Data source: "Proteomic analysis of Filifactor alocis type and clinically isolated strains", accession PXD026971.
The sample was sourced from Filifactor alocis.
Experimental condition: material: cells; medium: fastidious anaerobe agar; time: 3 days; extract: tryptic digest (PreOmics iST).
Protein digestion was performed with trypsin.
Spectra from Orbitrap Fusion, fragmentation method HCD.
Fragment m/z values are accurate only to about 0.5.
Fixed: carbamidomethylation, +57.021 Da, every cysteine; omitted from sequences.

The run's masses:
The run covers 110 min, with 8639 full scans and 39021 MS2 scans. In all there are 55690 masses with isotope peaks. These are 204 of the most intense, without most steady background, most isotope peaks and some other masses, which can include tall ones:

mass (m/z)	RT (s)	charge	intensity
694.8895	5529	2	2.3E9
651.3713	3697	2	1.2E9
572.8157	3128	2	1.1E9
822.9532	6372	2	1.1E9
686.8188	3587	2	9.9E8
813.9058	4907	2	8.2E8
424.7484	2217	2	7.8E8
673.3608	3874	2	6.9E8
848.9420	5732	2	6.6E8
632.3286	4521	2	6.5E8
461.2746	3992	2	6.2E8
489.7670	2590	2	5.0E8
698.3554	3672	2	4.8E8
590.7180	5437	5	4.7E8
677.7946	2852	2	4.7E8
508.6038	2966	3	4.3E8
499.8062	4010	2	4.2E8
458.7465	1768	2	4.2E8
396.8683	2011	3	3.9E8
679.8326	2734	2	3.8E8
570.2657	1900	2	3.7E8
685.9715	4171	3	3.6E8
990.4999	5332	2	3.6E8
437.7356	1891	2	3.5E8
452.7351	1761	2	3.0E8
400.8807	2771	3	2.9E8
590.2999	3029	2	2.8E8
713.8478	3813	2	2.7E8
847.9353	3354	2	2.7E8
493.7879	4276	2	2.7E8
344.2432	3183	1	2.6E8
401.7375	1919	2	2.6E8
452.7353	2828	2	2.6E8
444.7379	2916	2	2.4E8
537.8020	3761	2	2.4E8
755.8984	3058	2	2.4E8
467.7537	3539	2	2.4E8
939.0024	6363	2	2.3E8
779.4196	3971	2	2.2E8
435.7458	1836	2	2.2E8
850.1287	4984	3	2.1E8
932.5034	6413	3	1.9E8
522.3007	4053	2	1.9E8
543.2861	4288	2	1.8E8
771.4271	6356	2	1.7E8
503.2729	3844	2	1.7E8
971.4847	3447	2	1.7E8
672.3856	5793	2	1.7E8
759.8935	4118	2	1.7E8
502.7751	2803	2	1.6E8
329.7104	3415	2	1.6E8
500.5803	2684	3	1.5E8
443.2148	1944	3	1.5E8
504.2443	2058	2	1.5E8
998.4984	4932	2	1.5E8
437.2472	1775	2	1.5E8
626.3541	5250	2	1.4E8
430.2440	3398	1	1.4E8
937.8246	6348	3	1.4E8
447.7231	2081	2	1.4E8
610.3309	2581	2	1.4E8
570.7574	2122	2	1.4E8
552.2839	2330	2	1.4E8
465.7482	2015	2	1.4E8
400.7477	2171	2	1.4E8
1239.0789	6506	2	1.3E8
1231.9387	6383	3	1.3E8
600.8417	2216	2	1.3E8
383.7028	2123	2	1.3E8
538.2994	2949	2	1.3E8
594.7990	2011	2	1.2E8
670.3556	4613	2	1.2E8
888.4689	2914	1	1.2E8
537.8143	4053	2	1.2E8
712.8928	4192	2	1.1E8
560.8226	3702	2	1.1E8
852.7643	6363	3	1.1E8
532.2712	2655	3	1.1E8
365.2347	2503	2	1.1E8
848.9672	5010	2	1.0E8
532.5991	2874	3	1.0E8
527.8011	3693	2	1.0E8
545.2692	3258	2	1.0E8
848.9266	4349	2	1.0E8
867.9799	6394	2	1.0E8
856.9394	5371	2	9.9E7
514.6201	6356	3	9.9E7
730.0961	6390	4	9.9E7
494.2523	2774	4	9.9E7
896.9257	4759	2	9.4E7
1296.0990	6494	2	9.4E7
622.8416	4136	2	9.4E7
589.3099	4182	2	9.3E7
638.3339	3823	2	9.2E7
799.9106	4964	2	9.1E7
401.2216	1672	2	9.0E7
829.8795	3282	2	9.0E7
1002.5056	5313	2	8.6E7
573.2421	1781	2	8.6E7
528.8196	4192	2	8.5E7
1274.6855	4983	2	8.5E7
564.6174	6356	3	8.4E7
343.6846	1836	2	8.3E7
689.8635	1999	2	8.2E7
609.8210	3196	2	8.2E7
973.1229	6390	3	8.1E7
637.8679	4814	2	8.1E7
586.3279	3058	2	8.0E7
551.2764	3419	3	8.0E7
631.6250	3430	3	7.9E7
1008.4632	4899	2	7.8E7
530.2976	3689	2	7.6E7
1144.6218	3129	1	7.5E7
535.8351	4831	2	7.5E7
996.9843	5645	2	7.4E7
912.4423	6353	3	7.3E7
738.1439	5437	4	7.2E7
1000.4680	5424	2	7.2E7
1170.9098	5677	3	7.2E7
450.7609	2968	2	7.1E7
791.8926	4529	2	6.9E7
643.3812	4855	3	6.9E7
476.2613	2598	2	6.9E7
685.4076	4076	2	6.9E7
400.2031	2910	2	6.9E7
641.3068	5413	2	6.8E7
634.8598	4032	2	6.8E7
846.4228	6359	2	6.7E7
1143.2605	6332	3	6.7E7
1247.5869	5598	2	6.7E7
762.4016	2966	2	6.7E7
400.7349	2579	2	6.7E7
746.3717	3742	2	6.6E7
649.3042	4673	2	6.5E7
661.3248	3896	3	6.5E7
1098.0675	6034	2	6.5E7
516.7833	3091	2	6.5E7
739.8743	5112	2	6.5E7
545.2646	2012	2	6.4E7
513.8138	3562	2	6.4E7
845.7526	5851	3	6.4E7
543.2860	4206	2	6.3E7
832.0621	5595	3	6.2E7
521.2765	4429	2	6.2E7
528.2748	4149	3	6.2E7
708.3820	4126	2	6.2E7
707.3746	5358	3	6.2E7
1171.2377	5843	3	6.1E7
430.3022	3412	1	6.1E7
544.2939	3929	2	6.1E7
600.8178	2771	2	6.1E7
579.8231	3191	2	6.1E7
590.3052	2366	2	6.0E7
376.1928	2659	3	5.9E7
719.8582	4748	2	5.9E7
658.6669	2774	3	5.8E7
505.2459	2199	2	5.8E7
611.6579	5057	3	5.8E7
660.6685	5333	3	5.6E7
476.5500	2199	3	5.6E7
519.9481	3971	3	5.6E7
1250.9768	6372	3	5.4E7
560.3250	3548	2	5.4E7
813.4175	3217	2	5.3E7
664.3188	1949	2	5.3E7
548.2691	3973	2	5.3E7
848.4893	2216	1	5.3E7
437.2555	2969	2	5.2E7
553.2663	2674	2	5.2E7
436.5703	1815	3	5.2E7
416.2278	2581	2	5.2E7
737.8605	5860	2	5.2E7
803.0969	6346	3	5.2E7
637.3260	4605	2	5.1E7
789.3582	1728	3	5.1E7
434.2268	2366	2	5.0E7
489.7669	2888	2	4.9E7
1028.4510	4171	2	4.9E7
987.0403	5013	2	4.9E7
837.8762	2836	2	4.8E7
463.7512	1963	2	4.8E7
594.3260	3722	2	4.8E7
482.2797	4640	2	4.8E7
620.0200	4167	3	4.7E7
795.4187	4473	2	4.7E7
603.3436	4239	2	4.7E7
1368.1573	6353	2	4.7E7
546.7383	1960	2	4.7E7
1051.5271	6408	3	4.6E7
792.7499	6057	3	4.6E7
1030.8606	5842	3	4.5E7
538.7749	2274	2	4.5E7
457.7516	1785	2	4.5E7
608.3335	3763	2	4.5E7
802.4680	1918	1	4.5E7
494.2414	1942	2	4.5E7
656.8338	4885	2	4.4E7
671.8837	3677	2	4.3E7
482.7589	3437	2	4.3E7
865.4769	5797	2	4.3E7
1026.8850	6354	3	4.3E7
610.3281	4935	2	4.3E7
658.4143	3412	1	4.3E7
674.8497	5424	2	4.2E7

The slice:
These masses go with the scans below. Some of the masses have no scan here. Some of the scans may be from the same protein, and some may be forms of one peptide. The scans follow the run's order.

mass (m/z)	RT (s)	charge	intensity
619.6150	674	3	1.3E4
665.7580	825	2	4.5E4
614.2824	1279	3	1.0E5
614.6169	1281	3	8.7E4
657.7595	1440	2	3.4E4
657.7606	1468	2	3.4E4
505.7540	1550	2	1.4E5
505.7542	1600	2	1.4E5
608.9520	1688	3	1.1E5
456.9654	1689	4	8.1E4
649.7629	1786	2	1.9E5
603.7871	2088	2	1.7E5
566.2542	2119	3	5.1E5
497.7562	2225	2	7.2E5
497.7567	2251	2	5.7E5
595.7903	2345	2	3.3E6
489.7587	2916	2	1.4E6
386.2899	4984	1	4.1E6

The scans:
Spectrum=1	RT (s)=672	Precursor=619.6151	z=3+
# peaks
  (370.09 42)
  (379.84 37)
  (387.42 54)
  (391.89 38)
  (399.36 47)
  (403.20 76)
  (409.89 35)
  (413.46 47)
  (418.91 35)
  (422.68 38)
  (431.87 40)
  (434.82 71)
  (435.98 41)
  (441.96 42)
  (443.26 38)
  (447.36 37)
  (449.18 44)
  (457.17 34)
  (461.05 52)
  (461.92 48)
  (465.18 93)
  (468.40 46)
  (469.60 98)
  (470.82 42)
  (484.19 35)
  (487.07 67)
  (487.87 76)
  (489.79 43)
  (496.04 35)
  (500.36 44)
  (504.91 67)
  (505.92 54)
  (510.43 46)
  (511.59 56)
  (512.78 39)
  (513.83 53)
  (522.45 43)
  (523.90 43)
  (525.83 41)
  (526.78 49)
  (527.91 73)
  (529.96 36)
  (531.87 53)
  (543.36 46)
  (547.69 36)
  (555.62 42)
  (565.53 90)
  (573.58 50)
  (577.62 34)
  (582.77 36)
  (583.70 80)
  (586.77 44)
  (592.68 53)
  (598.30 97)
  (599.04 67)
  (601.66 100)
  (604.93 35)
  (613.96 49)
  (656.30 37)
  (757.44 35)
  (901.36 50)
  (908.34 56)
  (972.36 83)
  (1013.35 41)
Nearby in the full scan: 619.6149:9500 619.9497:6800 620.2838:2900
Ion assignments: y8 (972.36), b7^2 (443.26), b9 (1013.35)
Rank 1: ELREQTQAGM[+15.9949]M[+15.9949]DCKK - high

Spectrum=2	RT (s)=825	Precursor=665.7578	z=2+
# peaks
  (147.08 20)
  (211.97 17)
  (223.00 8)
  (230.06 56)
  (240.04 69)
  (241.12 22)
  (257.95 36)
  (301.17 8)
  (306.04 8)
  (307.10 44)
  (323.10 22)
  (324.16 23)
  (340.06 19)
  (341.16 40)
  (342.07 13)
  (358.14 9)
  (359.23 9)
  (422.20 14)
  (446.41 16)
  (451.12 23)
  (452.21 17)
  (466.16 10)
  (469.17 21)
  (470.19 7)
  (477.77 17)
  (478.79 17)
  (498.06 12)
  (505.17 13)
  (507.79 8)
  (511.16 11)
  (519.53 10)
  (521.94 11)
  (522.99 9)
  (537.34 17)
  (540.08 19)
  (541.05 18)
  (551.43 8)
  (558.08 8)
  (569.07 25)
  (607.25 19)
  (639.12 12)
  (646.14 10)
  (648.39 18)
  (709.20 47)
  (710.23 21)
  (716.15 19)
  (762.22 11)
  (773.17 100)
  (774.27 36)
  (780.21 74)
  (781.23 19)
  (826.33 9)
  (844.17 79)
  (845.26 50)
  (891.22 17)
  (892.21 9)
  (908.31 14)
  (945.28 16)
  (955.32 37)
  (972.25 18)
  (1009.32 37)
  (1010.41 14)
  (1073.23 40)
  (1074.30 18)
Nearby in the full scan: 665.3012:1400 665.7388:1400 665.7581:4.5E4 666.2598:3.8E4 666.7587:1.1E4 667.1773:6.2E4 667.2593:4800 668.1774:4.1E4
Ion assignments: y1 (147.08), y2 (307.10), y3 (422.20), y4 (569.07), y5 (716.15), y6 (773.17), y7 (844.17), y8 (972.25), y9 (1073.23), y9^2 (537.34), b2 (257.95), b5 (558.08), b7 (762.22), b2-18 (240.04), b4-18 (469.17), b5-18 (540.08), b8-18 (891.22), a2 (230.06), y6 13C (774.27), y7 13C (845.26), y9 13C (1074.30)
Rank 1: EQTQAGM[+15.9949]M[+15.9949]DCK - high

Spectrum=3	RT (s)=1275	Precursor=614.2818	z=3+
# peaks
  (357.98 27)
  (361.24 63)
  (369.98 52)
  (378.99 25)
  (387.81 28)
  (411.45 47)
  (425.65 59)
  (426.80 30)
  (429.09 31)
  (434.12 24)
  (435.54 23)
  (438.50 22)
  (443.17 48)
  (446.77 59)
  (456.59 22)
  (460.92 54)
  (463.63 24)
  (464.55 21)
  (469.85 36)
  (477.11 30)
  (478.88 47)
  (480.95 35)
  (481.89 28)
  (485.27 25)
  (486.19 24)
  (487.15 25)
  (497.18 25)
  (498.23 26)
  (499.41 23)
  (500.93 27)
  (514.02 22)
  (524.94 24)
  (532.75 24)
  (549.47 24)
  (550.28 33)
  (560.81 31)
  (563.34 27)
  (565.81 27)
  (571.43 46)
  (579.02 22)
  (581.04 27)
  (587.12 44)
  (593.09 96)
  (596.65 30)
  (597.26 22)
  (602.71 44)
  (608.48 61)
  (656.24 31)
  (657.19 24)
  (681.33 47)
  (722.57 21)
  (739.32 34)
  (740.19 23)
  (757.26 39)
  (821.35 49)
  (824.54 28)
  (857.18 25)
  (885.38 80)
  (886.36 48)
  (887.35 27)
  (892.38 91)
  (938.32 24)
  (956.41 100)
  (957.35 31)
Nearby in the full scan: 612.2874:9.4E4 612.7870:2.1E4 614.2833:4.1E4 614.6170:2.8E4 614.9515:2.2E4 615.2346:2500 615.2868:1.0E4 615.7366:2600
Ion assignments: y4 (550.28), y5 (681.33), y7 (885.38), y8 (956.41), b10^2 (581.04), b9-18^2 (498.23), y7^2 or b7^2 (443.17), y8^2 or b8^2 (478.88), parent-18^3 (608.48), y7 13C (886.36), y8 13C (957.35)
Rank 1: ELREQTQAGM[+15.9949]MDCKK - fairly high / ELREQTQAGMM[+15.9949]DCKK - very low
The fragments leave the site open.

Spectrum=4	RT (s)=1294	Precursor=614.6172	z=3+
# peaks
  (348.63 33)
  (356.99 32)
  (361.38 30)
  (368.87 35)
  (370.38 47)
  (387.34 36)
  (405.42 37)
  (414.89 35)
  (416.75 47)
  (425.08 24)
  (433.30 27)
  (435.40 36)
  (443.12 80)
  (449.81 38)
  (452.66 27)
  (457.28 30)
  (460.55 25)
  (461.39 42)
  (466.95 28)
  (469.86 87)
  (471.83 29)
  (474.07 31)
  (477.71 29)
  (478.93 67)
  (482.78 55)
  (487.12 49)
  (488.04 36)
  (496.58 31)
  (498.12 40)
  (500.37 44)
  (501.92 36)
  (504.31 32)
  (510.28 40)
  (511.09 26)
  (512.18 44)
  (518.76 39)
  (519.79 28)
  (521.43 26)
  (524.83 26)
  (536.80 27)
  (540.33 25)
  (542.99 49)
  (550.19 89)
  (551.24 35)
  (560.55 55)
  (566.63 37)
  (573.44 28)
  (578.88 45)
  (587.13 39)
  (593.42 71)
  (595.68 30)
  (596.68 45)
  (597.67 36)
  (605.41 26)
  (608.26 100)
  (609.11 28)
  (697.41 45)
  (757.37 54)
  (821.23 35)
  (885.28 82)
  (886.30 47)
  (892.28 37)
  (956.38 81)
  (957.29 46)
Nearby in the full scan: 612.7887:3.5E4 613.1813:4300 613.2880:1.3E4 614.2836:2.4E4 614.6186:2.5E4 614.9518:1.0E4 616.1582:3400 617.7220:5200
Ion assignments: y4 (550.19), y7 (885.28), y9^2 (542.99), y10^2 (593.42), b6 (757.37), y7^2 or b7^2 (443.12), y8^2 or b8^2 (478.93), y8 or b8 (956.38), parent-18^3 (608.26), y4 13C (551.24), y7 13C (886.30)
Rank 1: ELREQTQAGMM[+15.9949]DCKK at M+1 - medium / ELREQTQAGM[+15.9949]MDCKK at M+1 - very low
The fragments leave the site open.

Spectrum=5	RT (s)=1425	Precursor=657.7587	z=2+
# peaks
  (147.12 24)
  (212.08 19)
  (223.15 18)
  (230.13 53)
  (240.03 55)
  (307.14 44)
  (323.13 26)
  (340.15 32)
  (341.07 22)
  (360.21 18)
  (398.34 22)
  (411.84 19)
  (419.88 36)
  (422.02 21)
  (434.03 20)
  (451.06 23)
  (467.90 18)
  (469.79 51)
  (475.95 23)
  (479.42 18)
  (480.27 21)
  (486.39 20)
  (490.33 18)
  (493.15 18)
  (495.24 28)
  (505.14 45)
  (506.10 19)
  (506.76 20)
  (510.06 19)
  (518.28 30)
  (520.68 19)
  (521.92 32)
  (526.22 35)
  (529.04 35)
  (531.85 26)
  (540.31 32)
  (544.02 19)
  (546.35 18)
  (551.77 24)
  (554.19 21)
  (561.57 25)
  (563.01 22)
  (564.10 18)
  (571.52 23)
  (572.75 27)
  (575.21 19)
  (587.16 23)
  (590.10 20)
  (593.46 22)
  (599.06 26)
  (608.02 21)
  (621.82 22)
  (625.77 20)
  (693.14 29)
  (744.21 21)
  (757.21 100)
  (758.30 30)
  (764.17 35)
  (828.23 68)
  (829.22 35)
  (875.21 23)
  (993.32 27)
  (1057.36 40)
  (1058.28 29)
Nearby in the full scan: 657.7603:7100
Relative to scan 2, this peptide measures about 16.00 Da lighter. The peaks in common include that scan's y1, y2 and y3. Shifted by that mass, divided by the ion's charge: that scan's y6 to 757.21, y7 to 828.23, y9 to 1057.36, y9^2 to 529.04.
Ion assignments: y1 (147.12), y2 (307.14), y3 (422.02), y6 (757.21), y7 (828.23), y9 (1057.36), y9^2 (529.04), y10^2 (593.46), b2-18 (240.03), b7-18 (744.21), b8-18 (875.21), a2 (230.13), y6 13C (758.30), y7 13C (829.22), y9 13C (1058.28)
Rank 1: EQTQAGM[+15.9949]MDCK - low / EQTQAGMM[+15.9949]DCK - low
The fragments leave the site open.

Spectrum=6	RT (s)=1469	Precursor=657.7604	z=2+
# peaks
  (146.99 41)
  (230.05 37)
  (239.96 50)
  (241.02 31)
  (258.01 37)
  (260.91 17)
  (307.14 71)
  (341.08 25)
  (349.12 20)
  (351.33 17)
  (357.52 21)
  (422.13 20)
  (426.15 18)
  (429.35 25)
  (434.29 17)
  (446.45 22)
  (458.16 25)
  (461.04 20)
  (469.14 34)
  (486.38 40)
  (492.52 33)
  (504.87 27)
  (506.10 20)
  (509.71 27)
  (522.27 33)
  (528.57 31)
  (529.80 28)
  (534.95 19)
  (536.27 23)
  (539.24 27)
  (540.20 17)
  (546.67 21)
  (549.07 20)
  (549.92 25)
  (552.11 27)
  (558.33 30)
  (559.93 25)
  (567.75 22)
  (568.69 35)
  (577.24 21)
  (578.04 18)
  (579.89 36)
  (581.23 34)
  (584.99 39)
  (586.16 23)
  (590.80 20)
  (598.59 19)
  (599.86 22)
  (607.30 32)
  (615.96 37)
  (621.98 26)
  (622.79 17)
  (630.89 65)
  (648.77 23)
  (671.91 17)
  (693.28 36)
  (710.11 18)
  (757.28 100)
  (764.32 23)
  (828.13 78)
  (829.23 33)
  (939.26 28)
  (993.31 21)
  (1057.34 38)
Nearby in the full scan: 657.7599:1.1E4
Compared with scan 2, the neutral mass is about 15.99 Da lighter. Shared peaks include that scan's b2, b5, y1, y2 and y3. Shifted by that mass: that scan's y6 to 757.28, y7 to 828.13, y9 to 1057.34.
Ion assignments: y1 (146.99), y2 (307.14), y3 (422.13), y6 (757.28), y7 (828.13), y9 (1057.34), b2 (258.01), b5 (558.33), y8-17 (939.26), b2-18 (239.96), b3-18 (341.08), b4-18 (469.14), a2 (230.05), parent-18^2 (648.77), y7 13C (829.23)
Rank 1: EQTQAGM[+15.9949]MDCK - low / EQTQAGMM[+15.9949]DCK - low
The fragments leave the site open.

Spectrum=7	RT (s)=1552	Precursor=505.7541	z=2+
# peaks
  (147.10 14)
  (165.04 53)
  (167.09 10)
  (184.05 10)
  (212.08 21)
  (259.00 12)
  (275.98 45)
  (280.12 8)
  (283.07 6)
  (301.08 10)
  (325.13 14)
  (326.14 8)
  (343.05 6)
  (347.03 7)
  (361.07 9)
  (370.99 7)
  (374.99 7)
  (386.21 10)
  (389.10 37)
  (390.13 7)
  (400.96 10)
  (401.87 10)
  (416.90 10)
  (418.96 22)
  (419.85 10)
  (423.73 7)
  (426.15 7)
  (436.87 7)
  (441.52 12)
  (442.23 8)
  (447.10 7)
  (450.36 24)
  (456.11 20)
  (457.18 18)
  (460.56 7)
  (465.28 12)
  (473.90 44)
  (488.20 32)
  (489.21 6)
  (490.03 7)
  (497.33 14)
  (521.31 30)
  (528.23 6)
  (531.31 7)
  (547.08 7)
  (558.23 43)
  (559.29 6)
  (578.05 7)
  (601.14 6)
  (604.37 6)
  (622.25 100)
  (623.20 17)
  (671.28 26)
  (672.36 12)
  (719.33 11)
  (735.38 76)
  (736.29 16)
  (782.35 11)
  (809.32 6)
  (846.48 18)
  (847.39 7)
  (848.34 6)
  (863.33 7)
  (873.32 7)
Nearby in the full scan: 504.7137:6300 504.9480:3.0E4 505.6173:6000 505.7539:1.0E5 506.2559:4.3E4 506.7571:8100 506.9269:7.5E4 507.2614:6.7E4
Ion assignments: y1 (147.10), y4 (450.36), y5 (521.31), y6 (622.25), y7 (735.38), y8 (863.33), b2 (275.98), b3 (389.10), b4 (490.03), y6-18 (604.37), b2-17 (259.00), b6-17 (601.14), a3 (361.07), b8-18 or y8-17 (846.48), b3 13C (390.13), y6 13C (623.20), y7 13C (736.29)
Rank 1: M[+15.9949]QITAGM[+15.9949]VK - high

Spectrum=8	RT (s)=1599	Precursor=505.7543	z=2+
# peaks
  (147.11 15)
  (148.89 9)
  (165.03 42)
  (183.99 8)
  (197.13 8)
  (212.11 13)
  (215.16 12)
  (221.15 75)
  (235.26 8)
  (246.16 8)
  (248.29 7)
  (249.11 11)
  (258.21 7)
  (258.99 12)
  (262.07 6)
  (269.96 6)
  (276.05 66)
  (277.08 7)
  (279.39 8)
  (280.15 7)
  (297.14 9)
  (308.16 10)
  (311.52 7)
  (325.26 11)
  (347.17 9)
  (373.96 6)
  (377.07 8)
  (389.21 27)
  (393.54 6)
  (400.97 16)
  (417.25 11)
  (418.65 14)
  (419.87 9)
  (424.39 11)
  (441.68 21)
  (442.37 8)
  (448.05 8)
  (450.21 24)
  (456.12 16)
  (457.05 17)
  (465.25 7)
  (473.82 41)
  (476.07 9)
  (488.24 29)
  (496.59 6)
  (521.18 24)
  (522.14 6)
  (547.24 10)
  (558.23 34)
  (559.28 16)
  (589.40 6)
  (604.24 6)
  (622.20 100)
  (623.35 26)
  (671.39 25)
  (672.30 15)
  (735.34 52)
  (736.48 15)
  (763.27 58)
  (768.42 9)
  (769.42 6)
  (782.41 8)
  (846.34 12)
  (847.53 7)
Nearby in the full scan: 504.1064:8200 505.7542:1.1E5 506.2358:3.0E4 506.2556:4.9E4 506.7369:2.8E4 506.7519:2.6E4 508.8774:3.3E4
The same precursor as scan 7. The peaks in common include scan 7's b2, b3, y1, y4, y5, y6 and y7.
Ion assignments: y1 (147.11), y2 (246.16), y4 (450.21), y5 (521.18), y6 (622.20), y6^2 (311.52), y7 (735.34), b2 (276.05), b3 (389.21), y6-18 (604.24), b2-17 (258.99), b8-18 or y8-17 (846.34), y5 13C (522.14), y6 13C (623.35), y7 13C (736.48)
Rank 1: M[+15.9949]QITAGM[+15.9949]VK - high

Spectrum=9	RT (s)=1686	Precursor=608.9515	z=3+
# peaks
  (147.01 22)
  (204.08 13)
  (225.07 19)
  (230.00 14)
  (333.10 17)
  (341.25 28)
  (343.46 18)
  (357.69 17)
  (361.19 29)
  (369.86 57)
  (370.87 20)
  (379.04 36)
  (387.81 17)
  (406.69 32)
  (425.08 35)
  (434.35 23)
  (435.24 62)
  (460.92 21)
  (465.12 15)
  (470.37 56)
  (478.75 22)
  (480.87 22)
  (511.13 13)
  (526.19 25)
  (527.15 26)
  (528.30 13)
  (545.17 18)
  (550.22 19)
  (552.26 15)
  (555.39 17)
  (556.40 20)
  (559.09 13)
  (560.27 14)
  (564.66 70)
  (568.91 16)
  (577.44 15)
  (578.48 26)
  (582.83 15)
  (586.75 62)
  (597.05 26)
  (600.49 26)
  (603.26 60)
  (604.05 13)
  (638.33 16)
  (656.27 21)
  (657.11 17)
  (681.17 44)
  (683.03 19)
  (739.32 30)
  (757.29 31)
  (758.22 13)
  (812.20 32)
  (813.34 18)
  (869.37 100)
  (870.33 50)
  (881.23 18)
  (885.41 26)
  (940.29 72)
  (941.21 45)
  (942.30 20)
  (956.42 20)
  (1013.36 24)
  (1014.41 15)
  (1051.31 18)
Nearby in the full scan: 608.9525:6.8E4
Relative to scan 3, this peptide measures about 15.99 Da lighter. Shared peaks include that scan's y4 and y5. Moved by the same mass: that scan's y7 to 869.37, y8 to 940.29.
Ion assignments: y1 (147.01), y4 (550.22), y5 (681.17), y5^2 (341.25), y6 (812.20), y6^2 (406.69), y7 (869.37), y8 (940.29), b5 (656.27), b6 (757.29), b6^2 (379.04), b7 (885.41), b8 (956.42), b8^2 (478.75), b9 (1013.36), b2-18 (225.07), b4-17 (511.13), b6-18 (739.32), y3 or y7^2 (435.24), b11^2 or b5-18 (638.33), parent-18^3 (603.26), b6 13C (758.22), y6 13C (813.34), y7 13C (870.33), y8 13C (941.21), b9 13C (1014.41)
Rank 1: ELREQTQAGMMDCKK - high

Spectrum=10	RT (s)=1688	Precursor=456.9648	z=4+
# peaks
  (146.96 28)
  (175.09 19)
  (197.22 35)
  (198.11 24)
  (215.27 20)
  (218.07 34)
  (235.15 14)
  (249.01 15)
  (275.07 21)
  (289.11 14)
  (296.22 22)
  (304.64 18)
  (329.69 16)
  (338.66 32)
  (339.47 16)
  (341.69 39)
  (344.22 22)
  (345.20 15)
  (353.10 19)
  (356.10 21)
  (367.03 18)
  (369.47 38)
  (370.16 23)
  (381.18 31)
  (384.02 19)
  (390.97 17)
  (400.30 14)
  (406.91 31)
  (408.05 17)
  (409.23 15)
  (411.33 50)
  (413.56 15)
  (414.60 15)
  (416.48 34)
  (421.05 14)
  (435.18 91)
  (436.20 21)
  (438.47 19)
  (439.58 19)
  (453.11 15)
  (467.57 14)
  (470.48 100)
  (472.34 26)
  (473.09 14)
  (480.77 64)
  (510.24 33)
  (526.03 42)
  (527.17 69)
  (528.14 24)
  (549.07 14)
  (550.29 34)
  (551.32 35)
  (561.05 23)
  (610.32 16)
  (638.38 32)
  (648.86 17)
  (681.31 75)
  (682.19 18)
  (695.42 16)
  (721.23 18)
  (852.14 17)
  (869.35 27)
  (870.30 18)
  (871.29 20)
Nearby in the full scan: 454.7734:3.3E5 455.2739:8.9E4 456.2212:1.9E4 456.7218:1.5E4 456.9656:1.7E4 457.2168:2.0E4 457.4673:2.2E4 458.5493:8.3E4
Same neutral mass as scan 9, in a different charge state and at about the same time. Recurring here: scan 9's y1, y4, y5 and y7.
Ion assignments: y1 (146.96), y2 (275.07), y3 (435.18), y3^2 (218.07), y4 (550.29), y5 (681.31), y7 (869.35), b11^2 (638.38), b3-18 (381.18), b4-18 (510.24), y3 13C (436.20), y5 13C (682.19), y7 13C (870.30)
Rank 1: ELREQTQAGMMDCKK - high

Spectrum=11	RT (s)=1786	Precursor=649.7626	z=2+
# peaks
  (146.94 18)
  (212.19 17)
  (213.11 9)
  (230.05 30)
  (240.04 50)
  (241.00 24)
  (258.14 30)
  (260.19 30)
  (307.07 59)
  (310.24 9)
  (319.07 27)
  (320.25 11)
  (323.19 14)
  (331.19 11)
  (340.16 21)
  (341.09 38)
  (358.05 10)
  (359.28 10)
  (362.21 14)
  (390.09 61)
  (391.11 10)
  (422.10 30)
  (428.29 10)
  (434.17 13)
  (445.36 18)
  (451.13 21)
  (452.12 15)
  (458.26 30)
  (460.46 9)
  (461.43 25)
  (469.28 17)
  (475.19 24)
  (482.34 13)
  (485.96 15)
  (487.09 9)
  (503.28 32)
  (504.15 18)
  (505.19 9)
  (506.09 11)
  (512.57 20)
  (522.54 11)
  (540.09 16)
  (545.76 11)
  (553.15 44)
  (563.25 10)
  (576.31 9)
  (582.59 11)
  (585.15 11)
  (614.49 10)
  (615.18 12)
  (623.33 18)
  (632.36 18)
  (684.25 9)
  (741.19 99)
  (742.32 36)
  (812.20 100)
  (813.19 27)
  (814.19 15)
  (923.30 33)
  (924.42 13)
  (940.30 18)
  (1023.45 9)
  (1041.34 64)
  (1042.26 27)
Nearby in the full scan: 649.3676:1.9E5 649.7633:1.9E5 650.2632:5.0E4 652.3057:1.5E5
Relative to scan 2, the neutral mass is about 31.99 Da lighter. The peaks in common include that scan's b2, y1, y2 and y3. Shifted by that mass: scan 2's y5 to 684.25, y6 to 741.19, y7 to 812.20, y8 to 940.30, y9 to 1041.34.
Ion assignments: y1 (146.94), y2 (307.07), y3 (422.10), y4 (553.15), y5 (684.25), y6 (741.19), y7 (812.20), y8 (940.30), y9 (1041.34), y10^2 (585.15), b2 (258.14), b6 (615.18), y8-17 (923.30), b2-18 (240.04), b3-18 (341.09), b5-18 (540.09), a2 (230.05), a3 (331.19), y6 13C (742.32), y7 13C (813.19), y8-17 13C (924.42), y9 13C (1042.26)
Rank 1: EQTQAGMMDCK - high

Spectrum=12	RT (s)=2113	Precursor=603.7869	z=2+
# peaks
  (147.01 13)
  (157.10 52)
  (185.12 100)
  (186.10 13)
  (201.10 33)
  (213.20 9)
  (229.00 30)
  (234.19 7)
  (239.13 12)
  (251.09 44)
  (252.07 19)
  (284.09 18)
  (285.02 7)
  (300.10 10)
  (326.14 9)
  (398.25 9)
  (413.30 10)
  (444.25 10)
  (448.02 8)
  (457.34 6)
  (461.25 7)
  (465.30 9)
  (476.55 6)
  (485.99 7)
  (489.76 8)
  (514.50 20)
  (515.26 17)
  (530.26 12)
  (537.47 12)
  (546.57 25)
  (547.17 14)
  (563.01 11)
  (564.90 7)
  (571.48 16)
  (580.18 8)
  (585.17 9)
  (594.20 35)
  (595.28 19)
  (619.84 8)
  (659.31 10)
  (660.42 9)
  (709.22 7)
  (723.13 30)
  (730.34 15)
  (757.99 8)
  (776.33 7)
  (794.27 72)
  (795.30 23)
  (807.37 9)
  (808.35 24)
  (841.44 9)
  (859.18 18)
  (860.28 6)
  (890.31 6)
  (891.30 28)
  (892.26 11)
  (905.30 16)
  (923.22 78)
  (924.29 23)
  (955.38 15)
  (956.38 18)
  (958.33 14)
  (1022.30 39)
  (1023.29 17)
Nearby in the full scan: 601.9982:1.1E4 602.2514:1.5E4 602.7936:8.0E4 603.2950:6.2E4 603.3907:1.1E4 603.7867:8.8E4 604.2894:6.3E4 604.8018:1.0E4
Ion assignments: y1 (147.01), y5 (594.20), y6 (723.13), y7 (794.27), y8 (923.22), y9 (1022.30), b2 (185.12), b3 (284.09), b4 (413.30), y7-18 (776.33), y8-18 (905.30), a2 (157.10), y7 13C (795.30), y8 13C (924.29), y9 13C (1023.29)
Rank 1: ALVEAEGNM[+15.9949]EK - high

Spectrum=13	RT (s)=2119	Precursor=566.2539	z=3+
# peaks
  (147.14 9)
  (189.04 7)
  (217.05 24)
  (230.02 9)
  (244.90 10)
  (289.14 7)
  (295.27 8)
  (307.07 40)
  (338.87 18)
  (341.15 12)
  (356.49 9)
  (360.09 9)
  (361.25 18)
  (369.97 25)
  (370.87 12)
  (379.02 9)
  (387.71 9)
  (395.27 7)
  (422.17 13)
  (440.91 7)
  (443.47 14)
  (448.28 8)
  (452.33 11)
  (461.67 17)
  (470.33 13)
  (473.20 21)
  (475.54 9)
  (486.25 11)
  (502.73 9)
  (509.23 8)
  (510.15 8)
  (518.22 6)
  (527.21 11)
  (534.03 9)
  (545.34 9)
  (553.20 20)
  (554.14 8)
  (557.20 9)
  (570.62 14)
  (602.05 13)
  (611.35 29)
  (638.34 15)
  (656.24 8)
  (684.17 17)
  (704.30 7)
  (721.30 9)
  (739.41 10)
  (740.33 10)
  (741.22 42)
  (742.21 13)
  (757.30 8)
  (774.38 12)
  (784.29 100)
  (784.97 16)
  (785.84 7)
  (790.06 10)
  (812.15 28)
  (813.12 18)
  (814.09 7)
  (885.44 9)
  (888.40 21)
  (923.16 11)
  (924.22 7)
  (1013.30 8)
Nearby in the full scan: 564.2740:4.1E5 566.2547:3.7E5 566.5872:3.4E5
Compared with scan 10, the neutral mass is about 128.09 Da lighter. Shared peaks include scan 10's y1. Moved by the same mass: scan 10's y3 to 307.07 (y2 here), y4 to 422.17 (y3 here), y5 to 553.20 (y4 here), y7 to 741.22 (y6 here).
Ion assignments: y1 (147.14), y2 (307.07), y3 (422.17), y4 (553.20), y5 (684.17), y6 (741.22), y7 (812.15), y13^2 (784.29), b5 (656.24), b6 (757.30), b7 (885.44), b7^2 (443.47), y2-18 (289.14), b6-18 (739.41), b11^2 or b5-18 (638.34), y4 13C (554.14), y6 13C (742.21), y7 13C (813.12)
Rank 1: ELREQTQAGMMDCK - high

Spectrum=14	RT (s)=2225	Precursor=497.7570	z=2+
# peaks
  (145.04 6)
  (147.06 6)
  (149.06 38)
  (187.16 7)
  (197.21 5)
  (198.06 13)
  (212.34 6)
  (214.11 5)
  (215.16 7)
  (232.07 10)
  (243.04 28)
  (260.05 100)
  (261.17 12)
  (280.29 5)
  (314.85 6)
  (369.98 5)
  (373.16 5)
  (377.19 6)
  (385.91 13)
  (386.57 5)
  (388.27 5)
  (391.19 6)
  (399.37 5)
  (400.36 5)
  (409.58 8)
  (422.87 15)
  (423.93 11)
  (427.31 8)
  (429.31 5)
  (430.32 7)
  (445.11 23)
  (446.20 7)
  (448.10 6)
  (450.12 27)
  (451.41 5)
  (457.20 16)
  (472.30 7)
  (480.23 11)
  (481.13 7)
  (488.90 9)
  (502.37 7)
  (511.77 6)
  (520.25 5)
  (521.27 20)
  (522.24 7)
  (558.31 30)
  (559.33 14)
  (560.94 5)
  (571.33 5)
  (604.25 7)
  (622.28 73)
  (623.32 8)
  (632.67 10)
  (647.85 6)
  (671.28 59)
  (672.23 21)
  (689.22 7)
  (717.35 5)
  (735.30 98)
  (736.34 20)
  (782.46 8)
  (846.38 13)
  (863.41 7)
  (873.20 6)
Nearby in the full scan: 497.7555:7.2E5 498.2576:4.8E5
Relative to scan 7, the neutral mass is about 15.99 Da lighter. Recurring here: that scan's y1, y4, y5, y6, y7 and y8. Shifted by that mass: that scan's b2 to 260.05, b3 to 373.16.
Ion assignments: y1 (147.06), y4 (450.12), y5 (521.27), y6 (622.28), y7 (735.30), y8 (863.41), b2 (260.05), b3 (373.16), y6-18 (604.25), y7-18 (717.35), y8-17 (846.38), b2-17 (243.04), b4-17 (457.20), a2 (232.07), parent-18^2 (488.90), y5 13C (522.24), y6 13C (623.32), y7 13C (736.34)
Rank 1: MQITAGM[+15.9949]VK - high

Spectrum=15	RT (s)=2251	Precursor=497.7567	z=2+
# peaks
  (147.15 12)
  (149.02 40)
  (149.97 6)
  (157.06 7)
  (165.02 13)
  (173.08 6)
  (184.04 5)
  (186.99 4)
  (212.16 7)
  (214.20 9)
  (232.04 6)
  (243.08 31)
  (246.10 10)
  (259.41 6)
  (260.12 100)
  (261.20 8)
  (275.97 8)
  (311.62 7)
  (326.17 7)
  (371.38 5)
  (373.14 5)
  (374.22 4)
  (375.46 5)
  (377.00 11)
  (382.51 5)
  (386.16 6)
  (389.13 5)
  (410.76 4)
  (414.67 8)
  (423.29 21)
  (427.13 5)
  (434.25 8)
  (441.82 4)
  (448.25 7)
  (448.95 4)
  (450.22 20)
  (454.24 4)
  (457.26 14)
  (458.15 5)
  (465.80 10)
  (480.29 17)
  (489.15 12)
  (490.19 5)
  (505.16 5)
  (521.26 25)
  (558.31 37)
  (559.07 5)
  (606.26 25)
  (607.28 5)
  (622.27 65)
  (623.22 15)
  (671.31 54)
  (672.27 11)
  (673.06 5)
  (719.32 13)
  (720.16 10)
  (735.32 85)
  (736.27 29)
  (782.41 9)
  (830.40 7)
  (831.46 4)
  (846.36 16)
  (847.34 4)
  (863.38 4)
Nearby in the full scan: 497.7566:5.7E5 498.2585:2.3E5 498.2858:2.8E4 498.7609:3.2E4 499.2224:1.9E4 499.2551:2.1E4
Same precursor as scan 14 and at about the same time. Shared peaks include scan 14's b2, b3, y1, y4, y5, y6, y7 and y8.
Ion assignments: y1 (147.15), y2 (246.10), y4 (450.22), y5 (521.26), y6 (622.27), y6^2 (311.62), y7 (735.32), y8 (863.38), b2 (260.12), b3 (373.14), y8-17 (846.36), y8-18^2 (423.29), b2-17 (243.08), b4-17 (457.26), b8-18 (830.40), a2 (232.04), b4-17 13C (458.15), y6 13C (623.22), y7 13C (736.27), y8-17 13C (847.34)
Rank 1: MQITAGM[+15.9949]VK - high

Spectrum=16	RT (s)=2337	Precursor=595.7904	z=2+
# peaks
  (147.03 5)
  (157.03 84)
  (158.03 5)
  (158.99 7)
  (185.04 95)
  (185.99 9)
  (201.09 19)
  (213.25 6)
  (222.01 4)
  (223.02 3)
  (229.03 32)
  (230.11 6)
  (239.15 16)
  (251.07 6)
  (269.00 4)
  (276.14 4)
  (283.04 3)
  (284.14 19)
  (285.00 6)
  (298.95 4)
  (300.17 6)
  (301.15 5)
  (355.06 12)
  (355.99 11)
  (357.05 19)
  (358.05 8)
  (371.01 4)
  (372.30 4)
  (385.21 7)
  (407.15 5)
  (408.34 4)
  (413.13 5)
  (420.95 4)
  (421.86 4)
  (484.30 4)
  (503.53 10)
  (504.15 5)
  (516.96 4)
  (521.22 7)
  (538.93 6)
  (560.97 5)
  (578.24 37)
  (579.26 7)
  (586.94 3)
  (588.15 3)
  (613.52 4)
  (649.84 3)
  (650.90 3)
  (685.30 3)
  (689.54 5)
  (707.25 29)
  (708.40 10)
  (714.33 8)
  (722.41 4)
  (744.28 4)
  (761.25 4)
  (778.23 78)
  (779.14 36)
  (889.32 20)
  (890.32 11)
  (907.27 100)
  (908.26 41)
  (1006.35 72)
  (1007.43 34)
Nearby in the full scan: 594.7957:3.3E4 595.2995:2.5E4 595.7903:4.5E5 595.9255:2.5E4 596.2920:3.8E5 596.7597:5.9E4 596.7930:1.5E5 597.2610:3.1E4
Against scan 12, the neutral mass is about 15.99 Da lighter. Shared peaks include that scan's b2, b3, b4 and y1. Moved by the same mass: that scan's y5 to 578.24, y6 to 707.25, y7 to 778.23, y8 to 907.27, y9 to 1006.35.
Ion assignments: y1 (147.03), y2 (276.14), y3 (407.15), y4 (521.22), y5 (578.24), y6 (707.25), y7 (778.23), y8 (907.27), y9 (1006.35), y9^2 (503.53), b2 (185.04), b3 (284.14), b4 (413.13), b5 (484.30), y4-17 (504.15), y7-17 (761.25), y8-18 (889.32), a2 (157.03), a4 (385.21), y5 13C (579.26), y6 13C (708.40), y7 13C (779.14), y8 13C (908.26), y9 13C (1007.43)
Rank 1: ALVEAEGNMEK - high

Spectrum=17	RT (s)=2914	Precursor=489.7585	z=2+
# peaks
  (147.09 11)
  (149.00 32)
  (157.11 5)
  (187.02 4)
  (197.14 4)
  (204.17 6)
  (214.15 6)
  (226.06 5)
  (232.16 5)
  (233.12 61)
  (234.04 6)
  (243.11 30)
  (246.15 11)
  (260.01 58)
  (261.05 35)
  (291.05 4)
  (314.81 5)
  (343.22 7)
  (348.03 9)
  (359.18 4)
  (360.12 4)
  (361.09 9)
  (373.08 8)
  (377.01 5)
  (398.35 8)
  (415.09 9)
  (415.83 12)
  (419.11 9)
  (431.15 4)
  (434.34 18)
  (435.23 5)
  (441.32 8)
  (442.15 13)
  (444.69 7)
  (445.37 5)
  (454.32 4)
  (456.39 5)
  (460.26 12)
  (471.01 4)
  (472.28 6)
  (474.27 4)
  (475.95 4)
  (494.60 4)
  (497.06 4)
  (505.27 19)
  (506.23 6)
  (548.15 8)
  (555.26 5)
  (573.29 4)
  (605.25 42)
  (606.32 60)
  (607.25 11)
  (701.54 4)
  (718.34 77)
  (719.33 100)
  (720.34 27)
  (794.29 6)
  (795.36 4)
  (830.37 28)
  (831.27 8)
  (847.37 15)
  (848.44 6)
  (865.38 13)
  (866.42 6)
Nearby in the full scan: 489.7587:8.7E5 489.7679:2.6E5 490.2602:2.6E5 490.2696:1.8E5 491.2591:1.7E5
Compared with scan 15, the neutral mass is about 16.00 Da lighter. Recurring here: scan 15's b2, b3, y1 and y2. Moved by the same mass: that scan's y4 to 434.34, y5 to 505.27, y6 to 606.32, y7 to 719.33, y8 to 847.37.
Ion assignments: y1 (147.09), y2 (246.15), y4 (434.34), y5 (505.27), y6 (606.32), y7 (719.33), y8 (847.37), b2 (260.01), b3 (373.08), b4 (474.27), y3-18 (359.18), y8-17 (830.37), b2-17 (243.11), a2 (232.16), y4 13C (435.23), y5 13C (506.23), y6 13C (607.25), y7 13C (720.34), y8-17 13C (831.27), y8 13C (848.44)
Rank 1: MQITAGMVK - high

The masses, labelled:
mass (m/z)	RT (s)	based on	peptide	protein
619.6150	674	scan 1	ELREQTQAGM[+15.9949]M[+15.9949]DCKK	tsf
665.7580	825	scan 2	EQTQAGM[+15.9949]M[+15.9949]DCK	tsf
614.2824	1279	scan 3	ELREQTQAGM[+15.9949]MDCKK (site uncertain)	tsf
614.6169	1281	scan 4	ELREQTQAGMM[+15.9949]DCKK at M+1 (site uncertain)	tsf
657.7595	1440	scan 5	EQTQAGM[+15.9949]MDCK (site uncertain)	tsf
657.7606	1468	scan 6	EQTQAGM[+15.9949]MDCK (site uncertain)	tsf
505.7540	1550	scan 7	M[+15.9949]QITAGM[+15.9949]VK	tsf
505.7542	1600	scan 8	M[+15.9949]QITAGM[+15.9949]VK	tsf
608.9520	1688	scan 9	ELREQTQAGMMDCKK	tsf
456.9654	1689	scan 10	ELREQTQAGMMDCKK	tsf
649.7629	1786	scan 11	EQTQAGMMDCK	tsf
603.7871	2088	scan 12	ALVEAEGNM[+15.9949]EK	tsf
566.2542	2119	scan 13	ELREQTQAGMMDCK	tsf
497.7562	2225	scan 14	MQITAGM[+15.9949]VK	tsf
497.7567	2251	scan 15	MQITAGM[+15.9949]VK	tsf
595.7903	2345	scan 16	ALVEAEGNMEK	tsf
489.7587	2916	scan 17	MQITAGMVK	tsf
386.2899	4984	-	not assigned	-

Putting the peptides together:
- Scans 1, 2, 3, 4, 5, 6, 7, 8, 9, 10, 11, 12, 13, 14, 15, 16 and 17: 5 peptides of Elongation factor Ts (tsf, D6GRY0). These scans cover residues 1-35 of its 314 residues.